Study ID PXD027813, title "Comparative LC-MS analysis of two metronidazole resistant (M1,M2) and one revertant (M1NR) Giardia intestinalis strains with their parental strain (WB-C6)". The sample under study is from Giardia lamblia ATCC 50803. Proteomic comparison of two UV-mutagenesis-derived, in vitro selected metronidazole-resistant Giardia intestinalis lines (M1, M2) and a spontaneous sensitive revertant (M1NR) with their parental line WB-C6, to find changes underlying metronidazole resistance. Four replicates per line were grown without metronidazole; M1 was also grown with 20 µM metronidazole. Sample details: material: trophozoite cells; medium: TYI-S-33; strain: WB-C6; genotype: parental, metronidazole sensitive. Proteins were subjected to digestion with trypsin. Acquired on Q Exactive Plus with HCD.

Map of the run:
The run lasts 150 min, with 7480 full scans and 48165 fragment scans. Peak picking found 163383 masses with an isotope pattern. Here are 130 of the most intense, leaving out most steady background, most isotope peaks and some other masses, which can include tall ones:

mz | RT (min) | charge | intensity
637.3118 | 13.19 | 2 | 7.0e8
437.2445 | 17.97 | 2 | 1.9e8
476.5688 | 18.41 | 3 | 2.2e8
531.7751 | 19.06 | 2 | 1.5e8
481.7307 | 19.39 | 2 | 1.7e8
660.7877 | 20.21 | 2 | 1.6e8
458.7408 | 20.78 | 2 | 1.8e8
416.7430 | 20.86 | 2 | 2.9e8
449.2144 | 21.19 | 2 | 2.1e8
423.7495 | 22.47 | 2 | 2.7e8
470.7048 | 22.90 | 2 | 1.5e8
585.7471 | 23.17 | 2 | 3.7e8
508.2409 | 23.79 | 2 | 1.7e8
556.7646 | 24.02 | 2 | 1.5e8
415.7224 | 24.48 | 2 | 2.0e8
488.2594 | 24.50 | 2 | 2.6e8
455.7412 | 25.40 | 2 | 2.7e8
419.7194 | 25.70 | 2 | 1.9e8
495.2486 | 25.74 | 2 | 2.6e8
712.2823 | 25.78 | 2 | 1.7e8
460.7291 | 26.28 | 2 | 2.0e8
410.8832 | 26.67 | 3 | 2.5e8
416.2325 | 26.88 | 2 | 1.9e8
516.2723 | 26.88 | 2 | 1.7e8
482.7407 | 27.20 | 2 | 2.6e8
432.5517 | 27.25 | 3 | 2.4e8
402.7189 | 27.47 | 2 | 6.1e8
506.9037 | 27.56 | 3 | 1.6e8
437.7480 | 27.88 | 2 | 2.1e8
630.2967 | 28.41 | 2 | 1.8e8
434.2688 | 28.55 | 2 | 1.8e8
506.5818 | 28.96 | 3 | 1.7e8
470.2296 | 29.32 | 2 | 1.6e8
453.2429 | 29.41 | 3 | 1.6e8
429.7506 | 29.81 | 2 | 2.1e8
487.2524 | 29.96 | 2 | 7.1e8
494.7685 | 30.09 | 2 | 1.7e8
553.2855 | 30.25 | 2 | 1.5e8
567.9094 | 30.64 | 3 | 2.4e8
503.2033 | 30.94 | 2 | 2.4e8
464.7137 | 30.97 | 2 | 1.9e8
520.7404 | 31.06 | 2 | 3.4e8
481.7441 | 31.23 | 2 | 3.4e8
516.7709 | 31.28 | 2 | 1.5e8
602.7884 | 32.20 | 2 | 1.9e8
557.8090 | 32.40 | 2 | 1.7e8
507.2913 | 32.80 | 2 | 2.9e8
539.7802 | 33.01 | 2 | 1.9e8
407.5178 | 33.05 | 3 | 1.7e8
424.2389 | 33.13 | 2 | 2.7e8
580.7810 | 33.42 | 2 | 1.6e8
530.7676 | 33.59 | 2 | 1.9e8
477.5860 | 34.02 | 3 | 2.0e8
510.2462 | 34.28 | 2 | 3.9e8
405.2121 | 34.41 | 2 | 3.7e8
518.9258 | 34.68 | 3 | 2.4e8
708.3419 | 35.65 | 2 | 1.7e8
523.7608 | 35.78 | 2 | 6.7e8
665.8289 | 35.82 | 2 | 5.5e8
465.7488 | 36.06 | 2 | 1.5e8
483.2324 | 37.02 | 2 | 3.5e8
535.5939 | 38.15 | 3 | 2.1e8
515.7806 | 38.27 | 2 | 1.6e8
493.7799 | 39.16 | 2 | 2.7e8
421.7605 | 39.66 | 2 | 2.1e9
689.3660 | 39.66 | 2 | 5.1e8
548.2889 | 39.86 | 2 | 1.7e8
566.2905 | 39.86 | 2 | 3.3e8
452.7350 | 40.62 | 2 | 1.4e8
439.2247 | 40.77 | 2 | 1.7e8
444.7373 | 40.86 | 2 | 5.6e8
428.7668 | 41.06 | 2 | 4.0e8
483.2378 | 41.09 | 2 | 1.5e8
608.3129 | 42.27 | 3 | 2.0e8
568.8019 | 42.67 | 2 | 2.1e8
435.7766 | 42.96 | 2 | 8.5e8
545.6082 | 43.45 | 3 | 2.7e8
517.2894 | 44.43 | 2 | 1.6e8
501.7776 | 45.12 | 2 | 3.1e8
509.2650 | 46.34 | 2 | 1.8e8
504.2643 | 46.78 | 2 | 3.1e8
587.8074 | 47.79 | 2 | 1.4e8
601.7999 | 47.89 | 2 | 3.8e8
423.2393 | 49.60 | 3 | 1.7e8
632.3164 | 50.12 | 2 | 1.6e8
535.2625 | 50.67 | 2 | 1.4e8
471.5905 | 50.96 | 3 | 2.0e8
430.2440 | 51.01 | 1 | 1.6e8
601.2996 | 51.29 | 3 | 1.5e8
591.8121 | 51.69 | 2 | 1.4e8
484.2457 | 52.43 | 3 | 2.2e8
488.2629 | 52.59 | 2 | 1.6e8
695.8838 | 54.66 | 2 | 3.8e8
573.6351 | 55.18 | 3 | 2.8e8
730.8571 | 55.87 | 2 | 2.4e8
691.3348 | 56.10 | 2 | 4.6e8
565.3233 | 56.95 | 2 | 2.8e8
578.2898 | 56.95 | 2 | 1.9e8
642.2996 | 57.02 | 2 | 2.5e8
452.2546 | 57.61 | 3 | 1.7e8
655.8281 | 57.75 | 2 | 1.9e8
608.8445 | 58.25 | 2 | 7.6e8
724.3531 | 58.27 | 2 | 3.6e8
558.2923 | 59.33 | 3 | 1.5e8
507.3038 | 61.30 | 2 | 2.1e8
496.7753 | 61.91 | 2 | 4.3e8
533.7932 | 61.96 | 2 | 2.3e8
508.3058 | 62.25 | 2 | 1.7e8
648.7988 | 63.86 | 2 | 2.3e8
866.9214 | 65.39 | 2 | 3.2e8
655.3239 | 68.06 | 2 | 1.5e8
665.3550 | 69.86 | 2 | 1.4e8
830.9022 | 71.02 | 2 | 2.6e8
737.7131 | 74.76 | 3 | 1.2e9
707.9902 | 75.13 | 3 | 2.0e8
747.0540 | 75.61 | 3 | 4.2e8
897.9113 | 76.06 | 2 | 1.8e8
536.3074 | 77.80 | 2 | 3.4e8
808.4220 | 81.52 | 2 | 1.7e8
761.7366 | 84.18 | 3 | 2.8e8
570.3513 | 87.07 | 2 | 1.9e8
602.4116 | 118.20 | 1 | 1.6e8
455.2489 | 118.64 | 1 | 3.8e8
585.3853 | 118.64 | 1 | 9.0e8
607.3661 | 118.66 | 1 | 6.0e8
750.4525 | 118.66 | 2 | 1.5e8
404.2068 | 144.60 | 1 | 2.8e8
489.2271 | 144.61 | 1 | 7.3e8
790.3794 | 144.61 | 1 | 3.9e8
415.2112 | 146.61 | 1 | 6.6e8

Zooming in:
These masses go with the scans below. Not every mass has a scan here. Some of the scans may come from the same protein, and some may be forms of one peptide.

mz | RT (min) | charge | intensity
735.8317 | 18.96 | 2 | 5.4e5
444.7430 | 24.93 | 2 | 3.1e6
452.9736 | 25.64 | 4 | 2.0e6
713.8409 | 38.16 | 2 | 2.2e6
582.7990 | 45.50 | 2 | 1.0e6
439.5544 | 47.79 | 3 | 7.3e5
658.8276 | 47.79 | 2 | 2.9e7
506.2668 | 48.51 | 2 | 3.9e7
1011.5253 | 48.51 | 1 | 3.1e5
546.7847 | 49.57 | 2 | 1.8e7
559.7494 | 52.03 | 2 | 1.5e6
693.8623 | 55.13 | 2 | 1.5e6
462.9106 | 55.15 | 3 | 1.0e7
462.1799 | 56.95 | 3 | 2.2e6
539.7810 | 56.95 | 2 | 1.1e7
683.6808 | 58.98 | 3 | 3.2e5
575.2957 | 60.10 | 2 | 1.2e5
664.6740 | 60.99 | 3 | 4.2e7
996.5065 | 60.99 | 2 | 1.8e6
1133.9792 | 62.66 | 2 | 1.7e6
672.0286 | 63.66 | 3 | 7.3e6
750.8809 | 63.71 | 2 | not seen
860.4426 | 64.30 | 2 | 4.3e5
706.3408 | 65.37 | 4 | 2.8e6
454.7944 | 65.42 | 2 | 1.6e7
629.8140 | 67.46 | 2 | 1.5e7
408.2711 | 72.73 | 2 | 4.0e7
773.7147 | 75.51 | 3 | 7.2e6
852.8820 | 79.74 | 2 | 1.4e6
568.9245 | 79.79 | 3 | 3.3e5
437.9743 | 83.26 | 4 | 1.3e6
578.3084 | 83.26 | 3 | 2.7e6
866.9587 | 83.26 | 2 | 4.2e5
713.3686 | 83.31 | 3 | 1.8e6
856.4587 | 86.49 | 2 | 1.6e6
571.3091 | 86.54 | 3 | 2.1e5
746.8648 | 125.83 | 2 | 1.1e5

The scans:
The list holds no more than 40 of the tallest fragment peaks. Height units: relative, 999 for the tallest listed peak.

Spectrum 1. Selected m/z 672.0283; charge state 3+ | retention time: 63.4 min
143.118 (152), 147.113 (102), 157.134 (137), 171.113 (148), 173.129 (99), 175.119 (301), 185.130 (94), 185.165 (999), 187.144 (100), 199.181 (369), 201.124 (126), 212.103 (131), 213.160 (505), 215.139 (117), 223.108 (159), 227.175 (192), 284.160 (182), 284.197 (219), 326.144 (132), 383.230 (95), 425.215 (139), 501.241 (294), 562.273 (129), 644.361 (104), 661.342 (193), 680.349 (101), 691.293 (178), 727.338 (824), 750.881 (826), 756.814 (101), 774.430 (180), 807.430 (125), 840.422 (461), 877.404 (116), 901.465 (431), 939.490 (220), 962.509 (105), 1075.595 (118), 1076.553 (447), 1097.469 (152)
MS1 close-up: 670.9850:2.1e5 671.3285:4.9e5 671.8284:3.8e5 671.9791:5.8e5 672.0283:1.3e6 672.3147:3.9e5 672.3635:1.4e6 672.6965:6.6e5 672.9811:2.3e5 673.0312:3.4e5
Match: VLSTLPNNVHVIPEPNDR (confidence 99%)
Protein: Serine/threonine protein phosphatase 7 (GL50803_007588, A8BSI3)
Labelled peaks:
| m/z | ion |
|---|---|
| 175.12 | y1 |
| 501.24 | y4 |
| 727.34 | y6 |
| 840.42 | y7 |
| 939.49 | y8 |
| 1076.55 | y9 |
| 750.88 | y13++ |
| 807.43 | y14++ |
| 901.47 | y16++ |
| 213.16 | b2 |
| 1075.60 | b10 |
| 383.23 | b4-H2O |
| 185.17 | a2 |
| 173.13 | int LS-CO |
| 187.14 | int TL-CO |
| 201.12 | int LS |
| 212.10 | int PN |
| 215.14 | int TL |
| 326.14 | int PNN |
| 425.22 | int PNNV |
| 562.27 | int PNNVH |
| 661.34 | int PNNVHV |

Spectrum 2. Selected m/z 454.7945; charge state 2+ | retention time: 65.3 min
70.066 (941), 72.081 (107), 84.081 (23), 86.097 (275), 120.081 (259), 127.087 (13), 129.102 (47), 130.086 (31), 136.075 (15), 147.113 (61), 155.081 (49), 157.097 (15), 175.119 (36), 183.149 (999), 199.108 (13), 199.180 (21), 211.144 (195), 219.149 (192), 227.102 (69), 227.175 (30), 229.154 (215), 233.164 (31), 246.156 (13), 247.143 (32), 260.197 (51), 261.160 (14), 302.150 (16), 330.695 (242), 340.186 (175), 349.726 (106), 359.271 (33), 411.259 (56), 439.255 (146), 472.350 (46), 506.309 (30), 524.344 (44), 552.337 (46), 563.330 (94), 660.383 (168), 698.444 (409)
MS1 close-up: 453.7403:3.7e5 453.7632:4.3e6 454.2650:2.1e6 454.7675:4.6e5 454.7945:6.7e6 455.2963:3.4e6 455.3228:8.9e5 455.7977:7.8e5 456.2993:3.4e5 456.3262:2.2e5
Match: PIPELVLK (confidence 99%)
Protein: Ribosomal protein L7 (GL50803_0019436, A8BRY6)
Labelled peaks:
| m/z | ion |
|---|---|
| 147.11 | y1 |
| 260.20 | y2 |
| 472.35 | y4 |
| 698.44 | y6 |
| 349.73 | y6++ |
| 211.14 | b2 |
| 129.10 | y1-H2O |
| 130.09 | y1-NH3 |
| 183.15 | a2 |
| 199.11 | int PE-CO |
| 227.10 | int PE |
| 340.19 | int IPE |
| 439.26 | int PELV |
| 552.34 | int PELVL |
| 70.07 | imm P |
| 72.08 | imm V |
| 84.08 | imm K-NH3 |
| 86.10 | imm L/I |

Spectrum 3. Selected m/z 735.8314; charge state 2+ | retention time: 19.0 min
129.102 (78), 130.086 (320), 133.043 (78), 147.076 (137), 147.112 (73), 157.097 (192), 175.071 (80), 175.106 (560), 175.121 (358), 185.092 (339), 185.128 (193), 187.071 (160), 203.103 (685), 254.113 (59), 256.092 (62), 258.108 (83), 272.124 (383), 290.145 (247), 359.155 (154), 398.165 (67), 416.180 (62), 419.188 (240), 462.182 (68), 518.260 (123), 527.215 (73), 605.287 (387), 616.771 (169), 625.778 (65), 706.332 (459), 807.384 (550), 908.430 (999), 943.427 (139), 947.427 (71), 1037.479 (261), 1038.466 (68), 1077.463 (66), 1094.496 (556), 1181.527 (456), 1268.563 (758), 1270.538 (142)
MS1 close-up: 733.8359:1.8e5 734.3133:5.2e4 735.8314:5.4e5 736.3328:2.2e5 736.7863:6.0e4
Match: TTSSGETTTSVEDR (confidence 99%)
Protein: Uncharacterized protein (GL50803_00114829, A8BW94)
Labelled peaks:
| m/z | ion |
|---|---|
| 175.12 | y1 |
| 290.15 | y2 |
| 419.19 | y3 |
| 518.26 | y4 |
| 605.29 | y5 |
| 706.33 | y6 |
| 807.38 | y7 |
| 908.43 | y8 |
| 1037.48 | y9 |
| 1094.50 | y10 |
| 1268.56 | y12 |
| 203.10 | b2 |
| 1181.53 | b12 |
| 1077.46 | y10-NH3 |
| 625.78 | y12-H2O++ |
| 185.09 | b2-H2O |
| 272.12 | b3-H2O |
| 359.16 | b4-H2O |
| 416.18 | b5-H2O |
| 175.11 | a2 |
| 147.08 | int SS-CO |
| 175.07 | int SS |
| 187.07 | int GE |

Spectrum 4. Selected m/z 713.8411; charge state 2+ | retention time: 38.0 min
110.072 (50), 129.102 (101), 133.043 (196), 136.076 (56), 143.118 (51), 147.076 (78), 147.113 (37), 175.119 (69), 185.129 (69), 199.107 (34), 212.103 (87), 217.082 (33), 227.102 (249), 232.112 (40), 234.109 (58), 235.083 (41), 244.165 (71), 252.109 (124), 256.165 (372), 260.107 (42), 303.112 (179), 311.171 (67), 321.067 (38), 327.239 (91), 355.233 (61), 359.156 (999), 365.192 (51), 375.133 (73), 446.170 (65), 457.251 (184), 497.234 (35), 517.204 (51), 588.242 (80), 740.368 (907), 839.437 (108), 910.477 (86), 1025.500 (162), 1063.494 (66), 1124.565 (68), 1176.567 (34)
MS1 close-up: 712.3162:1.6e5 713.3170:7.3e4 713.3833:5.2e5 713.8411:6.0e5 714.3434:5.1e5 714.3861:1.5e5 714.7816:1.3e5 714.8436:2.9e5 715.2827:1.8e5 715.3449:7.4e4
Match: AAC[+57.0215]VDAVPGEPGQR (confidence 99%)
Protein: Serine/threonine protein phosphatase 7 (GL50803_007588, A8BSI3)
Labelled peaks:
| m/z | ion |
|---|---|
| 175.12 | y1 |
| 457.25 | y4 |
| 740.37 | y7 |
| 839.44 | y8 |
| 910.48 | y9 |
| 1025.50 | y10 |
| 1124.57 | y11 |
| 303.11 | b3 |
| 517.20 | b5 |
| 588.24 | b6 |
| 375.13 | int C[+57.0215]VD |
| 446.17 | int AC[+57.0215]VD |
| 133.04 | imm C(cam) |

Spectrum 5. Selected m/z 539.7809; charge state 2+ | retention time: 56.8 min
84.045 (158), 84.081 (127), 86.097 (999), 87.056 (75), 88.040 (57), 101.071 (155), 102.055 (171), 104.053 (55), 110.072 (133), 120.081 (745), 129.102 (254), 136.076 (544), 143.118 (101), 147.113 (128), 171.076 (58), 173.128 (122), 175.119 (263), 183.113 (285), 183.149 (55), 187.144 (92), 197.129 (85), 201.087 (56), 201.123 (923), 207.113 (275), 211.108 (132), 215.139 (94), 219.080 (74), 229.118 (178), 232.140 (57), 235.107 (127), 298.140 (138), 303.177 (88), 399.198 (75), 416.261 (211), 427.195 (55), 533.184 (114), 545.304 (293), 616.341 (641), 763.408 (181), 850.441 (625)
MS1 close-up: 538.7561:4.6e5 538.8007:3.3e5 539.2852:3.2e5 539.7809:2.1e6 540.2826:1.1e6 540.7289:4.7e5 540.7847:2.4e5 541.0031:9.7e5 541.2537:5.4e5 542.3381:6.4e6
Match: EVSFAELQR (confidence 99%)
Protein: Serine/threonine protein phosphatase 7 (GL50803_007588, A8BSI3)
Labelled peaks:
| m/z | ion |
|---|---|
| 175.12 | y1 |
| 303.18 | y2 |
| 416.26 | y3 |
| 545.30 | y4 |
| 616.34 | y5 |
| 763.41 | y6 |
| 850.44 | y7 |
| 229.12 | b2 |
| 211.11 | b2-H2O |
| 298.14 | b3-H2O |
| 102.06 | a1 |
| 201.12 | a2 |
| 201.09 | int AE |
| 207.11 | int SF-CO |
| 235.11 | int SF |
| 84.05 | imm E-H2O |
| 86.10 | imm L/I |
| 101.07 | imm Q |
| 120.08 | imm F |

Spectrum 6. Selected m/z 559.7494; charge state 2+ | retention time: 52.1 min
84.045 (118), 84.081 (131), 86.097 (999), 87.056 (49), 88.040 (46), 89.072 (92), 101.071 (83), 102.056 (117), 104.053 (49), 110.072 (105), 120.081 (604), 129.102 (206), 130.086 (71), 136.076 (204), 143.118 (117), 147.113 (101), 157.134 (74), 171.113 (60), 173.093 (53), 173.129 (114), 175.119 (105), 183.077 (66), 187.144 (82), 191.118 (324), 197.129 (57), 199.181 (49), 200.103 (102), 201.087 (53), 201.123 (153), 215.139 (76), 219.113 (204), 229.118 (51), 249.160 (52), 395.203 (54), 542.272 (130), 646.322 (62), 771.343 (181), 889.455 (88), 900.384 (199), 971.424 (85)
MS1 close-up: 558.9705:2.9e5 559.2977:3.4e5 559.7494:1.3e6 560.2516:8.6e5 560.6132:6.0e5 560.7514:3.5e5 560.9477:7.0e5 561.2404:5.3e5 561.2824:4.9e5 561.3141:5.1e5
Match: FAEGGDFGYR (confidence 99%)
Protein: Ribosomal protein L7 (GL50803_0019436, A8BRY6)
Labelled peaks:
| m/z | ion |
|---|---|
| 175.12 | y1 |
| 395.20 | y3 |
| 542.27 | y4 |
| 771.34 | y7 |
| 900.38 | y8 |
| 971.42 | y9 |
| 219.11 | b2 |
| 191.12 | a2 |
| 84.05 | imm E-H2O |
| 88.04 | imm D |
| 102.06 | imm E |
| 120.08 | imm F |
| 136.08 | imm Y |

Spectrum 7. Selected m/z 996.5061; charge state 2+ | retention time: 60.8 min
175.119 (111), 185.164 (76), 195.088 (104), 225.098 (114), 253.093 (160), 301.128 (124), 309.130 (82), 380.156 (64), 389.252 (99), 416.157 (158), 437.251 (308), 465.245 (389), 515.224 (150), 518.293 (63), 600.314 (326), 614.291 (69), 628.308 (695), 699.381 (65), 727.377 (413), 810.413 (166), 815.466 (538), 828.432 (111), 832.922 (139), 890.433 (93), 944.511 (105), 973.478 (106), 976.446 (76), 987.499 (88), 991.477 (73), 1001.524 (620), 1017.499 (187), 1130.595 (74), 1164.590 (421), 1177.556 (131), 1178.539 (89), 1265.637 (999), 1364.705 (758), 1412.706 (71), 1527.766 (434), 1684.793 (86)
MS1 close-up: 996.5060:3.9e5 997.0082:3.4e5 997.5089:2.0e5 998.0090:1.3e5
Match: IVDHYVTYGEPTVETIR (confidence 99%)
Protein: Ribosomal protein L7 (GL50803_0019436, A8BRY6)
Labelled peaks:
| m/z | ion |
|---|---|
| 175.12 | y1 |
| 389.25 | y3 |
| 518.29 | y4 |
| 815.47 | y7 |
| 944.51 | y8 |
| 1001.52 | y9 |
| 1164.59 | y10 |
| 1265.64 | y11 |
| 1364.71 | y12 |
| 1527.77 | y13 |
| 832.92 | y14++ |
| 890.43 | y15++ |
| 465.25 | b4 |
| 628.31 | b5 |
| 727.38 | b6 |
| 828.43 | b7 |
| 1177.56 | b10 |
| 810.41 | b7-H2O |
| 973.48 | b8-H2O |
| 185.16 | a2 |
| 437.25 | a4 |
| 600.31 | a5 |
| 699.38 | a6 |
| 987.50 | precursor-H2O++ |
| 225.10 | int DH-CO |
| 253.09 | int DH |
| 301.13 | int HY |
| 416.16 | int DHY |
| 515.22 | int VDHY |

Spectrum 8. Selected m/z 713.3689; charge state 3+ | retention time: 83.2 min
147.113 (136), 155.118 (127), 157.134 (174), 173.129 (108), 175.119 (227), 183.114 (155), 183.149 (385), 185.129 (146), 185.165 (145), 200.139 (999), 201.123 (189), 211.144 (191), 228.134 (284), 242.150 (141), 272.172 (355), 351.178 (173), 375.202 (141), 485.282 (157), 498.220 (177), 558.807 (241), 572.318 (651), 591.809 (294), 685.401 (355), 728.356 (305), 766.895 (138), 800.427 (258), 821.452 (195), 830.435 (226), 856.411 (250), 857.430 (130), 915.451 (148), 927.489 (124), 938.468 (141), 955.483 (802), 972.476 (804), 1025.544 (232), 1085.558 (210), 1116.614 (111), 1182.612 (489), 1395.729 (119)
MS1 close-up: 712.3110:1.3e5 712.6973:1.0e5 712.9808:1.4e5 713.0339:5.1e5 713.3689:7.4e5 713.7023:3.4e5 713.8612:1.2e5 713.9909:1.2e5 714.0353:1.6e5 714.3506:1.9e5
Match: NIFMVHGGVPLGDDLSNVPR with an M+1 precursor (confidence 99%)
Protein: Serine/threonine protein phosphatase 7 (GL50803_007588, A8BSI3)
Labelled peaks:
| m/z | ion |
|---|---|
| 175.12 | y1 |
| 272.17 | y2 |
| 485.28 | y4 |
| 572.32 | y5 |
| 685.40 | y6 |
| 800.43 | y7 |
| 915.45 | y8 |
| 972.48 | y9 |
| 1085.56 | y10 |
| 1182.61 | y11 |
| 591.81 | y11++ |
| 1395.73 | y14 |
| 766.90 | y15++ |
| 228.13 | b2 |
| 375.20 | b3 |
| 856.41 | b8 |
| 955.48 | b9 |
| 200.14 | a2 |
| 927.49 | a9 |
| 173.13 | int LS-CO |
| 183.11 | int LS-H2O |
| 183.15 | int PL-CO |
| 201.12 | int LS |
| 211.14 | int PL |
| 351.18 | int VHGG |
| 498.22 | int PLGDD |

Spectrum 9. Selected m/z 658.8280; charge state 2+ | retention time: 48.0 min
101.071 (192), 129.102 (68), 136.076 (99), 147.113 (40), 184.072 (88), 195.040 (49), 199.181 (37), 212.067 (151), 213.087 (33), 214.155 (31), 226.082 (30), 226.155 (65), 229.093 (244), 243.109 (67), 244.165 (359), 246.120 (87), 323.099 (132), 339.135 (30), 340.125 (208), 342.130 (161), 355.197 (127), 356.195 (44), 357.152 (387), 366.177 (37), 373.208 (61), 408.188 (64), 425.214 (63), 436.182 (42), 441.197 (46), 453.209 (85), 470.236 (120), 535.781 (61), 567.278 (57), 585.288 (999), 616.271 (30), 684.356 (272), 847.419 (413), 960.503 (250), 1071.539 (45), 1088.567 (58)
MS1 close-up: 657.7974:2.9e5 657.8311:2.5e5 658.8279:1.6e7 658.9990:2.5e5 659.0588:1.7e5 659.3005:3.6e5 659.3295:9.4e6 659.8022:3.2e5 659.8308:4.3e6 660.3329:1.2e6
Match: NNQLYVPDEPK (confidence 99%)
Protein: Ribosomal protein L7 (GL50803_0019436, A8BRY6)
Labelled peaks:
| m/z | ion |
|---|---|
| 147.11 | y1 |
| 244.17 | y2 |
| 373.21 | y3 |
| 585.29 | y5 |
| 684.36 | y6 |
| 847.42 | y7 |
| 960.50 | y8 |
| 1088.57 | y9 |
| 229.09 | b2 |
| 357.15 | b3 |
| 470.24 | b4 |
| 129.10 | y1-H2O |
| 226.16 | y2-H2O |
| 355.20 | y3-H2O |
| 567.28 | y5-H2O |
| 1071.54 | y9-NH3 |
| 535.78 | y9-H2O++ |
| 212.07 | b2-NH3 |
| 340.13 | b3-NH3 |
| 453.21 | b4-NH3 |
| 616.27 | b5-NH3 |
| 213.09 | int PD |
| 243.11 | int NQ |
| 342.13 | int PDE |
| 356.20 | int NQL |
| 441.20 | int VPDE |
| 101.07 | imm Q |
| 136.08 | imm Y |

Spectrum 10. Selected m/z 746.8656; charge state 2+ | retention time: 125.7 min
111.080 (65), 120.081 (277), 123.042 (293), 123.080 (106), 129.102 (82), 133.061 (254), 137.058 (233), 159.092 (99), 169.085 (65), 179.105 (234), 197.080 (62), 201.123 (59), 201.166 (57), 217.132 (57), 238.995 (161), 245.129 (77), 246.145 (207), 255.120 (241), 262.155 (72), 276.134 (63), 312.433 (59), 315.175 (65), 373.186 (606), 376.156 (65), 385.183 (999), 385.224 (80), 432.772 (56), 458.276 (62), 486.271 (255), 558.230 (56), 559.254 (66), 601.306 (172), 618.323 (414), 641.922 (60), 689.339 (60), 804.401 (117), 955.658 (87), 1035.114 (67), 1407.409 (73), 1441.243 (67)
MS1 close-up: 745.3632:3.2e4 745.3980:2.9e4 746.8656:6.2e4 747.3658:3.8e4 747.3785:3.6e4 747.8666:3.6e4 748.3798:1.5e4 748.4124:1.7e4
Match: EANNFLWPFQLN (confidence 75%)
Protein: Ribosomal protein L7 (GL50803_0019436, A8BRY6), if the peptide is right
Labelled peaks:
| m/z | ion |
|---|---|
| 133.06 | y1 |
| 246.15 | y2 |
| 618.32 | y5 |
| 804.40 | y6 |
| 689.34 | b6 |
| 601.31 | y5-NH3 |
| 558.23 | b5-H2O |
| 373.19 | int PFQ |
| 486.27 | int PFQL |
| 120.08 | imm F |
| 159.09 | imm W |

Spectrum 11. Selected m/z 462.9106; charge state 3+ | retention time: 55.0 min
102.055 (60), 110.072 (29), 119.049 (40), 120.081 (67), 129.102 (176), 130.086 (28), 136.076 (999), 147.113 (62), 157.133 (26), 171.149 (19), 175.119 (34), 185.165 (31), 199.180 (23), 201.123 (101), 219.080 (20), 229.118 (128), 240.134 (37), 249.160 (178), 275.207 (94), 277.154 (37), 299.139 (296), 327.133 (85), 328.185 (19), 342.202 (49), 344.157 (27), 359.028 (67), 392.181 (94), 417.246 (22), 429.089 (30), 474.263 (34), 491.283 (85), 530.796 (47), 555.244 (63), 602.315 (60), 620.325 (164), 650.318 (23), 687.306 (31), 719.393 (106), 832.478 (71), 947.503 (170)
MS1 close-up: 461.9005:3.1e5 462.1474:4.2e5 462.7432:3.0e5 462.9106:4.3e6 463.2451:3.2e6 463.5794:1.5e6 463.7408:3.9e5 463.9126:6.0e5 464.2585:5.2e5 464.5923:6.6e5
Match: YYIDLVESEKK (confidence 99%)
Protein: Ribosomal protein L7 (GL50803_0019436, A8BRY6)
Labelled peaks:
| m/z | ion |
|---|---|
| 147.11 | y1 |
| 275.21 | y2 |
| 491.28 | y4 |
| 620.33 | y5 |
| 719.39 | y6 |
| 832.48 | y7 |
| 947.50 | y8 |
| 530.80 | y9++ |
| 327.13 | b2 |
| 555.24 | b4 |
| 129.10 | y1-H2O |
| 130.09 | y1-NH3 |
| 602.32 | y5-H2O |
| 650.32 | b5-H2O |
| 299.14 | a2 |
| 201.12 | int ID-CO |
| 229.12 | int ID |
| 249.16 | int YI-CO |
| 277.15 | int YI |
| 328.19 | int DLV |
| 342.20 | int IDL |
| 392.18 | int YID |
| 102.06 | imm E |
| 136.08 | imm Y |

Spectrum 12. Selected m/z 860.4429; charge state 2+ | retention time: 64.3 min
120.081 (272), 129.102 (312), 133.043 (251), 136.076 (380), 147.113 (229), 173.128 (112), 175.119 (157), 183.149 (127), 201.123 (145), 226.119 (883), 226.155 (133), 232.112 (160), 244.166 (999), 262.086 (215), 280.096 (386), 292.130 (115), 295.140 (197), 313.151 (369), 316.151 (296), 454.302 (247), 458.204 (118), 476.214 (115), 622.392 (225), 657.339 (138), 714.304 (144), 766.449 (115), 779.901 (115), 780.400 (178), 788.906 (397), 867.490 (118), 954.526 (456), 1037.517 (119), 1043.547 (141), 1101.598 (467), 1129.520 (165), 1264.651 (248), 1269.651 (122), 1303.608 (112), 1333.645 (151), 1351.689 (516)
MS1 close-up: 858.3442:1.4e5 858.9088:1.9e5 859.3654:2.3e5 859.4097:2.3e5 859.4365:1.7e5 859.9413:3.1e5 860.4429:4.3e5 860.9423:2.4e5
Match: AAPQSYFSTGSPAPIPK with an M+1 precursor (confidence 99%)
Protein: Serine/threonine protein phosphatase 7 (GL50803_007588, A8BSI3)
Labelled peaks:
| m/z | ion |
|---|---|
| 147.11 | y1 |
| 244.17 | y2 |
| 454.30 | y4 |
| 622.39 | y6 |
| 766.45 | y8 |
| 867.49 | y9 |
| 954.53 | y10 |
| 1101.60 | y11 |
| 1264.65 | y12 |
| 1351.69 | y13 |
| 788.91 | y15++ |
| 129.10 | y1-H2O |
| 226.16 | y2-H2O |
| 779.90 | y15-H2O++ |
| 226.12 | int PQ |
| 295.14 | int PQS-H2O |
| 313.15 | int PQS |
| 476.21 | int PQSY |
| 120.08 | imm F |
| 136.08 | imm Y |
| 780.40 | y15-H2O++ iso1 |

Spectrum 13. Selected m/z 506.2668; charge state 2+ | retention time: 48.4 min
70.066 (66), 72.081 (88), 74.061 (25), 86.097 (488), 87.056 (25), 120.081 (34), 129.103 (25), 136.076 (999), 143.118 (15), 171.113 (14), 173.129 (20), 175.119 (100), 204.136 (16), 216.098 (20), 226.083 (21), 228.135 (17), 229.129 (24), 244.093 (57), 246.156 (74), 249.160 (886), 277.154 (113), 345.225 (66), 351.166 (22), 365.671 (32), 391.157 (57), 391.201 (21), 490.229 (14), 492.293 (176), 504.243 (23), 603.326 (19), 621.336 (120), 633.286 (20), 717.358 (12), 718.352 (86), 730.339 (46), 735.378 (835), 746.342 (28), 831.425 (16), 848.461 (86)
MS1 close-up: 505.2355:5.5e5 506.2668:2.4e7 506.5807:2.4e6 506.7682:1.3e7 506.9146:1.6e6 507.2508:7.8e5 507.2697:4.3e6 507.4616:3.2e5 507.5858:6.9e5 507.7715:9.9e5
Match: YINEFVAR (confidence 99%)
Protein: Ribosomal protein L7 (GL50803_0019436, A8BRY6)
Labelled peaks:
| m/z | ion |
|---|---|
| 175.12 | y1 |
| 246.16 | y2 |
| 345.23 | y3 |
| 492.29 | y4 |
| 621.34 | y5 |
| 735.38 | y6 |
| 848.46 | y7 |
| 277.15 | b2 |
| 391.20 | b3 |
| 229.13 | y2-NH3 |
| 603.33 | y5-H2O |
| 718.35 | y6-NH3 |
| 249.16 | a2 |
| 143.12 | int VA-CO |
| 171.11 | int VA |
| 216.10 | int NE-CO |
| 226.08 | int NE-H2O |
| 228.14 | int IN |
| 244.09 | int NE |
| 490.23 | int NEFV |
| 504.24 | int INEF |
| 72.08 | imm V |
| 86.10 | imm L/I |
| 87.06 | imm N |
| 120.08 | imm F |
| 136.08 | imm Y |

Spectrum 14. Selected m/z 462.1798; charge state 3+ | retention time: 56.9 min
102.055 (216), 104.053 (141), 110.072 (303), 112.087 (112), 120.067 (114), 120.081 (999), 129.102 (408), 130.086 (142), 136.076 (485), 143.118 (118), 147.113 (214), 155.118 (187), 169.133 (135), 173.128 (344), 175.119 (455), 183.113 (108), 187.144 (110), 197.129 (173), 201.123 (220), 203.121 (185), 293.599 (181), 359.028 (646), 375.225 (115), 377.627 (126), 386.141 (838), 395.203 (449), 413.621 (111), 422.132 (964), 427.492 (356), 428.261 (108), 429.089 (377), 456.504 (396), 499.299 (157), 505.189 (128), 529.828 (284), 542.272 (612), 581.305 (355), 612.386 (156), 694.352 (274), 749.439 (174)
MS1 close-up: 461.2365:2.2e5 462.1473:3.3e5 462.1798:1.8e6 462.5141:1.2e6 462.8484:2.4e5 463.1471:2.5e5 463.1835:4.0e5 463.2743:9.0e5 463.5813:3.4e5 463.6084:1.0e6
Match: NNFAEGGDFGYR plus a calcium ion in place of two protons (+37.947 Da), site not determined (confidence 40%)
Protein: Ribosomal protein L7 (GL50803_0019436, A8BRY6), if the peptide is right
Labelled peaks:
| m/z | ion |
|---|---|
| 175.12 | y1 |
| 395.20 | y3 |
| 542.27 | y4 |
| 505.19 | y9++ |
| 456.50 | precursor-NH3+++ |
| 112.09 | imm R-NH3 |
| 120.08 | imm F |
| 136.08 | imm Y |

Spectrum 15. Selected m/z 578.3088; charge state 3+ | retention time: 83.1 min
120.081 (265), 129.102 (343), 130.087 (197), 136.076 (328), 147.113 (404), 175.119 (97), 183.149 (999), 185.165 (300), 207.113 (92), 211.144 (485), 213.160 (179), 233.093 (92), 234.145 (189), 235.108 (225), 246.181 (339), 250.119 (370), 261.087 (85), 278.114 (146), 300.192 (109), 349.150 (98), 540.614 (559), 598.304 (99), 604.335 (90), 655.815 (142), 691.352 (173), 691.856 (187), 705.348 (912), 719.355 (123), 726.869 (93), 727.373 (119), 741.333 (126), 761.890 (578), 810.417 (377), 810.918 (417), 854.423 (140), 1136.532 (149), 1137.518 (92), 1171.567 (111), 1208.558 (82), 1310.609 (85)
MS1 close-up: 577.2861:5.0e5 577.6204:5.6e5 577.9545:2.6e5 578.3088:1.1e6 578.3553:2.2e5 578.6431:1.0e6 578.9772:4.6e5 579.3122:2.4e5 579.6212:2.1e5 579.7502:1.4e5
Match: IPIVDNNLIDEQLSK, carrying a sodium ion in place of a proton (+21.982 Da) at an undetermined site (confidence 90%)
Protein: Ribosomal protein L7 (GL50803_0019436, A8BRY6)
Labelled peaks:
| m/z | ion |
|---|---|
| 147.11 | y1 |
| 234.15 | y2 |
| 604.34 | y5 |
| 741.33 | y6 |
| 854.42 | y7 |
| 598.30 | y10++ |
| 1310.61 | y11 |
| 655.82 | y11++ |
| 705.35 | y12++ |
| 761.89 | y13++ |
| 810.42 | y14++ |
| 540.61 | y14+++ |
| 211.14 | b2 |
| 129.10 | y1-H2O |
| 130.09 | y1-NH3 |
| 183.15 | a2 |
| 185.17 | int IV-CO |
| 213.16 | int IV |
| 810.92 | y14++ iso1 |

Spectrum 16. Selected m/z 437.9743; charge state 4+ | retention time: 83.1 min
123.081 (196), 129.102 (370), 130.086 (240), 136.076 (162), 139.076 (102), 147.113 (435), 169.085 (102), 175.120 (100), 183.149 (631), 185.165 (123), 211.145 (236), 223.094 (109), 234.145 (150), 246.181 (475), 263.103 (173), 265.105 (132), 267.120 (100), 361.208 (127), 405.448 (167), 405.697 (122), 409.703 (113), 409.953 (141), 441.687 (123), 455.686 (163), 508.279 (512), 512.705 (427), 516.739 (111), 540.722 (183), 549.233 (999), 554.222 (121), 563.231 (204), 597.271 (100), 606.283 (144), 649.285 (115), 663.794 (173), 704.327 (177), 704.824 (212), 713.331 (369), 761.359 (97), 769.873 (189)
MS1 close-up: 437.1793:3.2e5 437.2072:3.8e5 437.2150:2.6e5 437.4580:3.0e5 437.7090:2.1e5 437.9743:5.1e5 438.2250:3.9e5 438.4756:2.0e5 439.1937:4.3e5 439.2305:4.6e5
Match: IPIVDNNLIDEQLSK, carrying a calcium ion in place of two protons (+37.947 Da) at an undetermined site (confidence 40%)
Protein: Ribosomal protein L7 (GL50803_0019436, A8BRY6), if the peptide is right
Labelled peaks:
| m/z | ion |
|---|---|
| 147.11 | y1 |
| 234.15 | y2 |
| 606.28 | y10++ |
| 663.79 | y11++ |
| 713.33 | y12++ |
| 769.87 | y13++ |
| 409.70 | y14++++ |
| 211.15 | b2 |
| 129.10 | y1-H2O |
| 130.09 | y1-NH3 |
| 597.27 | y10-H2O++ |
| 704.33 | y12-H2O++ |
| 704.82 | y12-NH3++ |
| 761.36 | y13-NH3++ |
| 183.15 | a2 |
| 409.95 | y14++++ iso1 |

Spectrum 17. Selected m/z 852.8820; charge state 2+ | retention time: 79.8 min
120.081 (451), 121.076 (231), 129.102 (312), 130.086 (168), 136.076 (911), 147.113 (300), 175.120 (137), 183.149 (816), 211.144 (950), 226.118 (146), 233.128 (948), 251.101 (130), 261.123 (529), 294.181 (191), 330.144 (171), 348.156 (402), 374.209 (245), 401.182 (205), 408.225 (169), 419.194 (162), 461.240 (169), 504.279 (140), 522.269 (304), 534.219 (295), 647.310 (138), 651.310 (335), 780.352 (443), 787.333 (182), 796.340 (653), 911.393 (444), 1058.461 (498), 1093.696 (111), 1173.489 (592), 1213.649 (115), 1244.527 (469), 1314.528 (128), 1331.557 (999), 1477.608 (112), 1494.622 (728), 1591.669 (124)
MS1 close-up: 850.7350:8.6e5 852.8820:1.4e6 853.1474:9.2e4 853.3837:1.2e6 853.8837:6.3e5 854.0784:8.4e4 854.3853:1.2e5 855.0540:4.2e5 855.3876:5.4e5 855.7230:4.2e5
Match: LPYSADFMEENNFK (confidence 99%)
Protein: Serine/threonine protein phosphatase 7 (GL50803_007588, A8BSI3)
Labelled peaks:
| m/z | ion |
|---|---|
| 147.11 | y1 |
| 294.18 | y2 |
| 408.23 | y3 |
| 522.27 | y4 |
| 651.31 | y5 |
| 780.35 | y6 |
| 911.39 | y7 |
| 1058.46 | y8 |
| 1173.49 | y9 |
| 1244.53 | y10 |
| 1331.56 | y11 |
| 1494.62 | y12 |
| 1591.67 | y13 |
| 796.34 | y13++ |
| 211.14 | b2 |
| 374.21 | b3 |
| 461.24 | b4 |
| 647.31 | b6 |
| 129.10 | y1-H2O |
| 130.09 | y1-NH3 |
| 1314.53 | y11-NH3 |
| 1477.61 | y12-NH3 |
| 787.33 | y13-H2O++ |
| 183.15 | a2 |
| 233.13 | int PY-CO |
| 251.10 | int YS |
| 261.12 | int PY |
| 330.14 | int PYS-H2O |
| 348.16 | int PYS |
| 419.19 | int PYSA |
| 534.22 | int PYSAD |
| 120.08 | imm F |
| 136.08 | imm Y |

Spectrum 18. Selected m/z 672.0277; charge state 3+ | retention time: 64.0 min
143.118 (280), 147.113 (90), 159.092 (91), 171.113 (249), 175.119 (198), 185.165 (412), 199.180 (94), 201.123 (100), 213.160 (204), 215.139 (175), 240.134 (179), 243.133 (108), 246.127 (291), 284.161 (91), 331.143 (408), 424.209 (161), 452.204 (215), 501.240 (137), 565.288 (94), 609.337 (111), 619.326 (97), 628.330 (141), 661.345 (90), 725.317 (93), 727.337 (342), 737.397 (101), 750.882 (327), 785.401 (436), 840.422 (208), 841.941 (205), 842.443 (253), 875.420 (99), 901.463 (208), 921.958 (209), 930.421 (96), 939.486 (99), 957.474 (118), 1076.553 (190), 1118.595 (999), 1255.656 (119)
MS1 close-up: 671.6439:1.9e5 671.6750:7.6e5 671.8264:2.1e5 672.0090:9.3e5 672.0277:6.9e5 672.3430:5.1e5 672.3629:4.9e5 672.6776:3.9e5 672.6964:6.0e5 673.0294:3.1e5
Same precursor as scan 1. The peaks in common include scan 1's y1, y4, y6, y7, y8, y9, y13++ and y16++.
Match: VLSTLPNNVHVIPEPNDR (confidence 90%)
Protein: Serine/threonine protein phosphatase 7 (GL50803_007588, A8BSI3)
Labelled peaks:
| m/z | ion |
|---|---|
| 175.12 | y1 |
| 501.24 | y4 |
| 727.34 | y6 |
| 840.42 | y7 |
| 939.49 | y8 |
| 1076.55 | y9 |
| 750.88 | y13++ |
| 901.46 | y16++ |
| 213.16 | b2 |
| 185.17 | a2 |
| 661.35 | int PNNVHV |

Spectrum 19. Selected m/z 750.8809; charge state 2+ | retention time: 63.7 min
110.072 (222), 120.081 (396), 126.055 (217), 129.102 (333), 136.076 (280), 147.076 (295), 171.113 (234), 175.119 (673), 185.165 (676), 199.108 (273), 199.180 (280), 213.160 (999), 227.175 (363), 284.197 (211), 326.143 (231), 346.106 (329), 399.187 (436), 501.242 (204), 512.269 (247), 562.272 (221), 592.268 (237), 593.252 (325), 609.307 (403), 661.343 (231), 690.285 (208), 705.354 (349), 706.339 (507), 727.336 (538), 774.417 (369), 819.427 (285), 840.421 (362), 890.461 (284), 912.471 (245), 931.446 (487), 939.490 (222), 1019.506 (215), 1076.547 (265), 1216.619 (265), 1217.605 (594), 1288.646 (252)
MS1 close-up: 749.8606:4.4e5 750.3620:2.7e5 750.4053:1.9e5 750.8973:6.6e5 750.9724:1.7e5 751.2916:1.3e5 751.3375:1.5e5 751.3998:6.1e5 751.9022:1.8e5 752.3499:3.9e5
Against scan 18, this peptide measures about 513.31 Da lighter. Shared peaks include scan 18's y1, y4, y6, y7, y8 and y9.
Match: PNNVHVIPEPNDR (confidence 99%)
Protein: Serine/threonine protein phosphatase 7 (GL50803_007588, A8BSI3)
Labelled peaks:
| m/z | ion |
|---|---|
| 175.12 | y1 |
| 501.24 | y4 |
| 727.34 | y6 |
| 840.42 | y7 |
| 939.49 | y8 |
| 1076.55 | y9 |
| 326.14 | b3 |
| 562.27 | b5 |
| 661.34 | b6 |
| 110.07 | imm H |

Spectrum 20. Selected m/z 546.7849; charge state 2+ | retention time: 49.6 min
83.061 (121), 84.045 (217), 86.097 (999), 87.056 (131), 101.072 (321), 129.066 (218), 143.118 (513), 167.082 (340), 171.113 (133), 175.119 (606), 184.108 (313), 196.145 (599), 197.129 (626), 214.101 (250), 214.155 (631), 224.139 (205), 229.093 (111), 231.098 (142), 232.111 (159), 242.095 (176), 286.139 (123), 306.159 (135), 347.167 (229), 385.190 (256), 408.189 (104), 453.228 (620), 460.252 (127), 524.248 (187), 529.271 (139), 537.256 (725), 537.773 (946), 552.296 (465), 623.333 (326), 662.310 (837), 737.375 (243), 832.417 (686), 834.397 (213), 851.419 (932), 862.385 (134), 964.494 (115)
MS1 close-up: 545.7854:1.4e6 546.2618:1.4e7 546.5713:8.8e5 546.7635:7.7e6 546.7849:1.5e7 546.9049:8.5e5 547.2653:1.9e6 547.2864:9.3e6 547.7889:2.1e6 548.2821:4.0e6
Match: QINNAVFMR (confidence 99%)
Protein: Ribosomal protein L7 (GL50803_0019436, A8BRY6)
Labelled peaks:
| m/z | ion |
|---|---|
| 175.12 | y1 |
| 306.16 | y2 |
| 453.23 | y3 |
| 552.30 | y4 |
| 623.33 | y5 |
| 737.38 | y6 |
| 851.42 | y7 |
| 834.40 | y7-NH3 |
| 224.14 | b2-H2O |
| 524.25 | b5-NH3 |
| 101.07 | a1 |
| 214.16 | a2 |
| 537.77 | precursor-H2O++ |
| 143.12 | int AV-CO |
| 171.11 | int AV |
| 229.09 | int NN |
| 84.05 | imm Q-NH3 |
| 86.10 | imm L/I |
| 87.06 | imm N |
Likely interfering peptide: QMGIDSLGDR (2+, m/z 546.26): y3 347.17, y4 460.25, y6 662.31, y8 832.42

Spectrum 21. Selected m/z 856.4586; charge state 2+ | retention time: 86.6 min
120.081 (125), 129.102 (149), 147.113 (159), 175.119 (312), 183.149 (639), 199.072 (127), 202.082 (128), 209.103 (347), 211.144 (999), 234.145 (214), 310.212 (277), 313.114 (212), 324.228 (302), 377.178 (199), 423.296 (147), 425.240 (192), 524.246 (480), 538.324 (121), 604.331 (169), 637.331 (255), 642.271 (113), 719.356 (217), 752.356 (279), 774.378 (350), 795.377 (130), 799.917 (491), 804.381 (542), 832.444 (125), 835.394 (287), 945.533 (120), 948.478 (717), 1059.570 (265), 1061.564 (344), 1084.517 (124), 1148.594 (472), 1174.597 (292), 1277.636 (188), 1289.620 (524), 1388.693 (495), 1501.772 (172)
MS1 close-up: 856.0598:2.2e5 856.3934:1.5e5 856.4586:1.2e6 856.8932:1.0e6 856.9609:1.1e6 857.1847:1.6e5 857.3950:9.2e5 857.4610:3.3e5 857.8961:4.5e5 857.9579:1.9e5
Relative to scan 15, the neutral mass is about 21.00 Da lighter. Shared peaks include that scan's b2, y1, y2 and y5. Moved by the same mass, divided by the ion's charge: that scan's y11 to 1289.62, y14++ to 799.92.
Match: IPIVDN[+0.9840]NLIDEQLSK (confidence 95%); else IPIVDNN[+0.9840]LIDEQLSK (confidence 5%)
Protein: Ribosomal protein L7 (GL50803_0019436, A8BRY6)
Labelled peaks for the first candidate:
| m/z | ion |
|---|---|
| 147.11 | y1 |
| 234.15 | y2 |
| 604.33 | y5 |
| 719.36 | y6 |
| 832.44 | y7 |
| 945.53 | y8 |
| 1059.57 | y9 |
| 1174.60 | y10 |
| 1289.62 | y11 |
| 1388.69 | y12 |
| 1501.77 | y13 |
| 799.92 | y14++ |
| 211.14 | b2 |
| 324.23 | b3 |
| 423.30 | b4 |
| 538.32 | b5 |
| 129.10 | y1-H2O |
| 183.15 | a2 |
| 310.21 | int PIV |
| 425.24 | int PIVD |

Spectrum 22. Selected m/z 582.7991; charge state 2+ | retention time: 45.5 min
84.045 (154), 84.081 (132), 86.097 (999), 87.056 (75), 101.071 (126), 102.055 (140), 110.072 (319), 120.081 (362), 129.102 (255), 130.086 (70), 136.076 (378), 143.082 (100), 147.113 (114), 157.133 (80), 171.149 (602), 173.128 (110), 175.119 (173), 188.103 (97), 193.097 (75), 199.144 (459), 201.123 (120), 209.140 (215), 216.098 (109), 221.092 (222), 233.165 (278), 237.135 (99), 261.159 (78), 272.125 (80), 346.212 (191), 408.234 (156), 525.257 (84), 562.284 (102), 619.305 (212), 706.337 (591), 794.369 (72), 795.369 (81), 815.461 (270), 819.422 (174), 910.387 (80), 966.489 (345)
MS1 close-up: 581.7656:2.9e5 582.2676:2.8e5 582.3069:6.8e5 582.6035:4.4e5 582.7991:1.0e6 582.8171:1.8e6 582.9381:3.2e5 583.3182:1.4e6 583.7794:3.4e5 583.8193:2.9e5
Match: YGEPTVETIR (confidence 40%)
Protein: Ribosomal protein L7 (GL50803_0019436, A8BRY6), if the peptide is right
Labelled peaks:
| m/z | ion |
|---|---|
| 175.12 | y1 |
| 815.46 | y7 |
| 408.23 | y7++ |
| 221.09 | b2 |
| 193.10 | a2 |
| 84.05 | imm E-H2O |
| 86.10 | imm L/I |
| 102.06 | imm E |
| 136.08 | imm Y |

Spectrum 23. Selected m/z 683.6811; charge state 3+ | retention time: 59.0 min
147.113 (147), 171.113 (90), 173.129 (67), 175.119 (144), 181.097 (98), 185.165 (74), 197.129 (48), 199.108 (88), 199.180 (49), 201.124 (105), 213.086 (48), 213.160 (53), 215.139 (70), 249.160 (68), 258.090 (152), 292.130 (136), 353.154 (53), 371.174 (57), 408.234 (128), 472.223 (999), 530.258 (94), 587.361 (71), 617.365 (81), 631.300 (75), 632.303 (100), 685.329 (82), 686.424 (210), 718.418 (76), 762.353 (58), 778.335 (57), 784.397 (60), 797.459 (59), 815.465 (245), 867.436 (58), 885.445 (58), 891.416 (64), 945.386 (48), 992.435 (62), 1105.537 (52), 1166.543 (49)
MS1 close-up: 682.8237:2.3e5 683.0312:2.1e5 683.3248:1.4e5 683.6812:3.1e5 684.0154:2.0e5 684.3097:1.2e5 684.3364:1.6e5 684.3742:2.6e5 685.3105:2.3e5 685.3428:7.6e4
Match: IVDH[+57.0215]YVTYGEPTVETIR (confidence 45%); else IVD[+57.0215]HYVTYGEPTVETIR (confidence 15%); else [+57.0215]-IVDHYVTYGEPTVETIR (confidence 10%)
Protein: Ribosomal protein L7 (GL50803_0019436, A8BRY6), if the peptide is right
Labelled peaks for the first candidate:
| m/z | ion |
|---|---|
| 175.12 | y1 |
| 617.37 | y5 |
| 718.42 | y6 |
| 815.47 | y7 |
| 408.23 | y7++ |
| 213.16 | b2 |
| 685.33 | b5 |
| 784.40 | b6 |
| 885.45 | b7 |
| 1105.54 | b9 |
| 797.46 | y7-H2O |
| 867.44 | b7-H2O |
| 185.17 | a2 |

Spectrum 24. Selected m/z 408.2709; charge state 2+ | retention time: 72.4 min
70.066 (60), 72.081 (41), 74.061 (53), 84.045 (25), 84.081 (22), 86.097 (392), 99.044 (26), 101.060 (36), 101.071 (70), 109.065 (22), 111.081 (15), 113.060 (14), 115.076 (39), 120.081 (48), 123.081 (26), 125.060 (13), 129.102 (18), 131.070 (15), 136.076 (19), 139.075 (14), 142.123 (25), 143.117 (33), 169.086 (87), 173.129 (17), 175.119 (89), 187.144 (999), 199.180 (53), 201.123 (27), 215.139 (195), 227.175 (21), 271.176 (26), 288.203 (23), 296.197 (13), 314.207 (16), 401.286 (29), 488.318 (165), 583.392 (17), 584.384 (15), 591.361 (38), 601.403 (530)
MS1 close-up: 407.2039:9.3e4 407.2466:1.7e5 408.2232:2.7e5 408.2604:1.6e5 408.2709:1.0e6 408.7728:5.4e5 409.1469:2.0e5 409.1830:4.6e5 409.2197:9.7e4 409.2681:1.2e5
Match: TILSLLR (confidence 99%)
Protein: Ribosomal protein L7 (GL50803_0019436, A8BRY6)
Labelled peaks:
| m/z | ion |
|---|---|
| 175.12 | y1 |
| 288.20 | y2 |
| 401.29 | y3 |
| 488.32 | y4 |
| 601.40 | y5 |
| 215.14 | b2 |
| 271.18 | y2-NH3 |
| 583.39 | y5-H2O |
| 74.06 | a1 |
| 187.14 | a2 |
| 173.13 | int LS-CO |
| 199.18 | int IL-CO |
| 201.12 | int LS |
| 227.18 | int IL |
| 296.20 | int ILS-H2O |
| 314.21 | int ILS |
| 86.10 | imm L/I |

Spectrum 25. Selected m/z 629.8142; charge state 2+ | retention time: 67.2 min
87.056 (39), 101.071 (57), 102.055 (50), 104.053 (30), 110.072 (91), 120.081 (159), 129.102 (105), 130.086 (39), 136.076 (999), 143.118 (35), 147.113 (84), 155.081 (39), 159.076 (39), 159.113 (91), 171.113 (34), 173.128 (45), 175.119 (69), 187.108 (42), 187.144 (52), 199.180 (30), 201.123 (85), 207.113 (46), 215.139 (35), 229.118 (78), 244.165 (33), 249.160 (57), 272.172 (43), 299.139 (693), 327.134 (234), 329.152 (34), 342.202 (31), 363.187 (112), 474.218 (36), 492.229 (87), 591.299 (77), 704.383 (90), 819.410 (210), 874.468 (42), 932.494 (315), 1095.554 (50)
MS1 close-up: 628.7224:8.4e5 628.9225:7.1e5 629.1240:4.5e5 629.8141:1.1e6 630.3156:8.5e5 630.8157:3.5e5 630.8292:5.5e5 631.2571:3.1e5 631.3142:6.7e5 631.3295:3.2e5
Against scan 11, this peptide measures about 128.10 Da lighter. The peaks in common include that scan's b2 and y1. Shifted by that mass: that scan's y4 to 363.19 (y3 here), y5 to 492.23 (y4 here), y6 to 591.30 (y5 here), y7 to 704.38 (y6 here), y8 to 819.41 (y7 here).
Match: YYIDLVESEK (confidence 99%)
Protein: Ribosomal protein L7 (GL50803_0019436, A8BRY6)
Labelled peaks:
| m/z | ion |
|---|---|
| 147.11 | y1 |
| 363.19 | y3 |
| 492.23 | y4 |
| 591.30 | y5 |
| 704.38 | y6 |
| 819.41 | y7 |
| 932.49 | y8 |
| 1095.55 | y9 |
| 327.13 | b2 |
| 129.10 | y1-H2O |
| 130.09 | y1-NH3 |
| 474.22 | y4-H2O |
| 299.14 | a2 |
| 201.12 | int ID-CO |
| 229.12 | int ID |
| 342.20 | int IDL |
| 102.06 | imm E |
| 136.08 | imm Y |

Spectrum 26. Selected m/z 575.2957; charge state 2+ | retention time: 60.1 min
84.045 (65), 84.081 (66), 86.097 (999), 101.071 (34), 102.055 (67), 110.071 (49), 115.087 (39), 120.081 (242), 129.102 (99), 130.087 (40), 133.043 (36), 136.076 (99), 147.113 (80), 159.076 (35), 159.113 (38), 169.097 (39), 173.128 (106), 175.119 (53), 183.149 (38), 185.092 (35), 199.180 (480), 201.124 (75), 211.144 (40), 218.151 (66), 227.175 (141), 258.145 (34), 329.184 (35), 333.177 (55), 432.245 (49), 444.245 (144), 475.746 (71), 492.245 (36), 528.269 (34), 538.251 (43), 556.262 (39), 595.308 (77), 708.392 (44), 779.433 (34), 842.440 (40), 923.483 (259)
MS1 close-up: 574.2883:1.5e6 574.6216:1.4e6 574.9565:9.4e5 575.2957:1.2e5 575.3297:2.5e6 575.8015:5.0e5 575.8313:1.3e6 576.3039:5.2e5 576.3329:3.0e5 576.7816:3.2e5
Match: C[+57.0215]AGLDKAVGEK with an M+2 precursor (confidence 20%); else TGFPGEIVDGR with an M+2 precursor (confidence 10%)
Labelled peaks for the first candidate:
| m/z | ion |
|---|---|
| 147.11 | y1 |
| 333.18 | y3 |
| 432.25 | y4 |
| 129.10 | y1-H2O |
| 130.09 | y1-NH3 |
| 258.15 | y2-H2O |
| 133.04 | a1 |
| 84.05 | imm E-H2O |
| 84.08 | imm K-NH3 |
| 86.10 | imm L/I |
| 102.06 | imm E |

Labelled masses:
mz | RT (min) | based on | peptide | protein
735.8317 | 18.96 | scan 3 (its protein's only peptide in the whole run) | TTSSGETTTSVEDR | Uncharacterized protein (A8BW94) (rests on one peptide)
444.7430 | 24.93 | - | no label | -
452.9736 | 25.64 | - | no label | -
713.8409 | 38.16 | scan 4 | AAC[+57.0215]VDAVPGEPGQR | Serine/threonine protein phosphatase 7 (A8BSI3)
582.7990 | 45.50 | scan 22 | YGEPTVETIR (only a guess) | Ribosomal protein L7 (A8BRY6), if the peptide is right
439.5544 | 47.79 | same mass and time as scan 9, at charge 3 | NNQLYVPDEPK | Ribosomal protein L7 (A8BRY6)
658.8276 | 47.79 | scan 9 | NNQLYVPDEPK | Ribosomal protein L7 (A8BRY6)
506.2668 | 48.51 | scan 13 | YINEFVAR | Ribosomal protein L7 (A8BRY6)
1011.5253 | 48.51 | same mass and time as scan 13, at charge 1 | YINEFVAR | Ribosomal protein L7 (A8BRY6)
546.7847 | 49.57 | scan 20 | QINNAVFMR | Ribosomal protein L7 (A8BRY6)
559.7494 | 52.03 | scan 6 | FAEGGDFGYR | Ribosomal protein L7 (A8BRY6)
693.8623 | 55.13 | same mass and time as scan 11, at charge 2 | YYIDLVESEKK | Ribosomal protein L7 (A8BRY6)
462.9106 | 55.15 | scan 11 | YYIDLVESEKK | Ribosomal protein L7 (A8BRY6)
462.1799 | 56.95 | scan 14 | NNFAEGGDFGYR + a calcium ion in place of two protons (+37.947 Da) (site open) (only a guess) | Ribosomal protein L7 (A8BRY6), if the peptide is right
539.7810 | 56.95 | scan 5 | EVSFAELQR | Serine/threonine protein phosphatase 7 (A8BSI3)
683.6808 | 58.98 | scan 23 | IVDH[+57.0215]YVTYGEPTVETIR (only a guess) | Ribosomal protein L7 (A8BRY6), if the peptide is right
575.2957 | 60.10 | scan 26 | C[+57.0215]AGLDKAVGEK with an M+2 precursor (only a guess) | -
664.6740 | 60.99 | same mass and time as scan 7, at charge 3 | IVDHYVTYGEPTVETIR | Ribosomal protein L7 (A8BRY6)
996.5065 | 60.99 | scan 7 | IVDHYVTYGEPTVETIR | Ribosomal protein L7 (A8BRY6)
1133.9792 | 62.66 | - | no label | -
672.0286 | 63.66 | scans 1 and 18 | VLSTLPNNVHVIPEPNDR | Serine/threonine protein phosphatase 7 (A8BSI3)
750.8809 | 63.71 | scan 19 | PNNVHVIPEPNDR | Serine/threonine protein phosphatase 7 (A8BSI3)
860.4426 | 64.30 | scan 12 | AAPQSYFSTGSPAPIPK with an M+1 precursor | Serine/threonine protein phosphatase 7 (A8BSI3)
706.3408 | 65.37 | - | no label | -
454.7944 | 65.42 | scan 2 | PIPELVLK | Ribosomal protein L7 (A8BRY6)
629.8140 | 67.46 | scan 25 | YYIDLVESEK | Ribosomal protein L7 (A8BRY6)
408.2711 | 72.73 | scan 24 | TILSLLR | Ribosomal protein L7 (A8BRY6)
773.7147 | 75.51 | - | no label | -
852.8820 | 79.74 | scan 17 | LPYSADFMEENNFK | Serine/threonine protein phosphatase 7 (A8BSI3)
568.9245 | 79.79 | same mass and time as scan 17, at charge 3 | LPYSADFMEENNFK | Serine/threonine protein phosphatase 7 (A8BSI3)
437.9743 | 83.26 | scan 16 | IPIVDNNLIDEQLSK with a calcium ion in place of two protons (+37.947 Da) (unlocalised) (only a guess) | Ribosomal protein L7 (A8BRY6), if the peptide is right
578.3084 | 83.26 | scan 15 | IPIVDNNLIDEQLSK, carrying a sodium ion in place of a proton (+21.982 Da) at an undetermined site | Ribosomal protein L7 (A8BRY6)
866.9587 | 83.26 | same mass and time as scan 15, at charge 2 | IPIVDNNLIDEQLSK with a sodium ion in place of a proton (+21.982 Da); the site is not settled | Ribosomal protein L7 (A8BRY6)
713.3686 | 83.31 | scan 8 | NIFMVHGGVPLGDDLSNVPR with an M+1 precursor | Serine/threonine protein phosphatase 7 (A8BSI3)
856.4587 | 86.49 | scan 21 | IPIVDN[+0.9840]NLIDEQLSK (site uncertain) | Ribosomal protein L7 (A8BRY6)
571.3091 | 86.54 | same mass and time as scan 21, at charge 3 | IPIVDN[+0.9840]NLIDEQLSK (site uncertain) | Ribosomal protein L7 (A8BRY6)
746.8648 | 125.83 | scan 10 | EANNFLWPFQLN (uncertain) | Ribosomal protein L7 (A8BRY6), if the peptide is right

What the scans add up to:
- Scans 1, 4, 5, 8, 12, 17, 18 and 19: 7 peptides of Serine/threonine protein phosphatase 7 (GL50803_007588, A8BSI3). These scans cover residues 24-32, 58-75, 209-245, 289-302 and 377-390 of its 418 residues.
- Scans 2, 6, 7, 9, 11, 13, 15, 20, 21, 24 and 25: 10 peptides of Ribosomal protein L7 (GL50803_0019436, A8BRY6). These scans cover residues 2-9, 49-59, 67-77, 96-102, 105-113, 124-140, 156-170, 214-223 and 226-233 of its 235 residues. Scans 10, 14, 16, 22 and 23 may belong here too.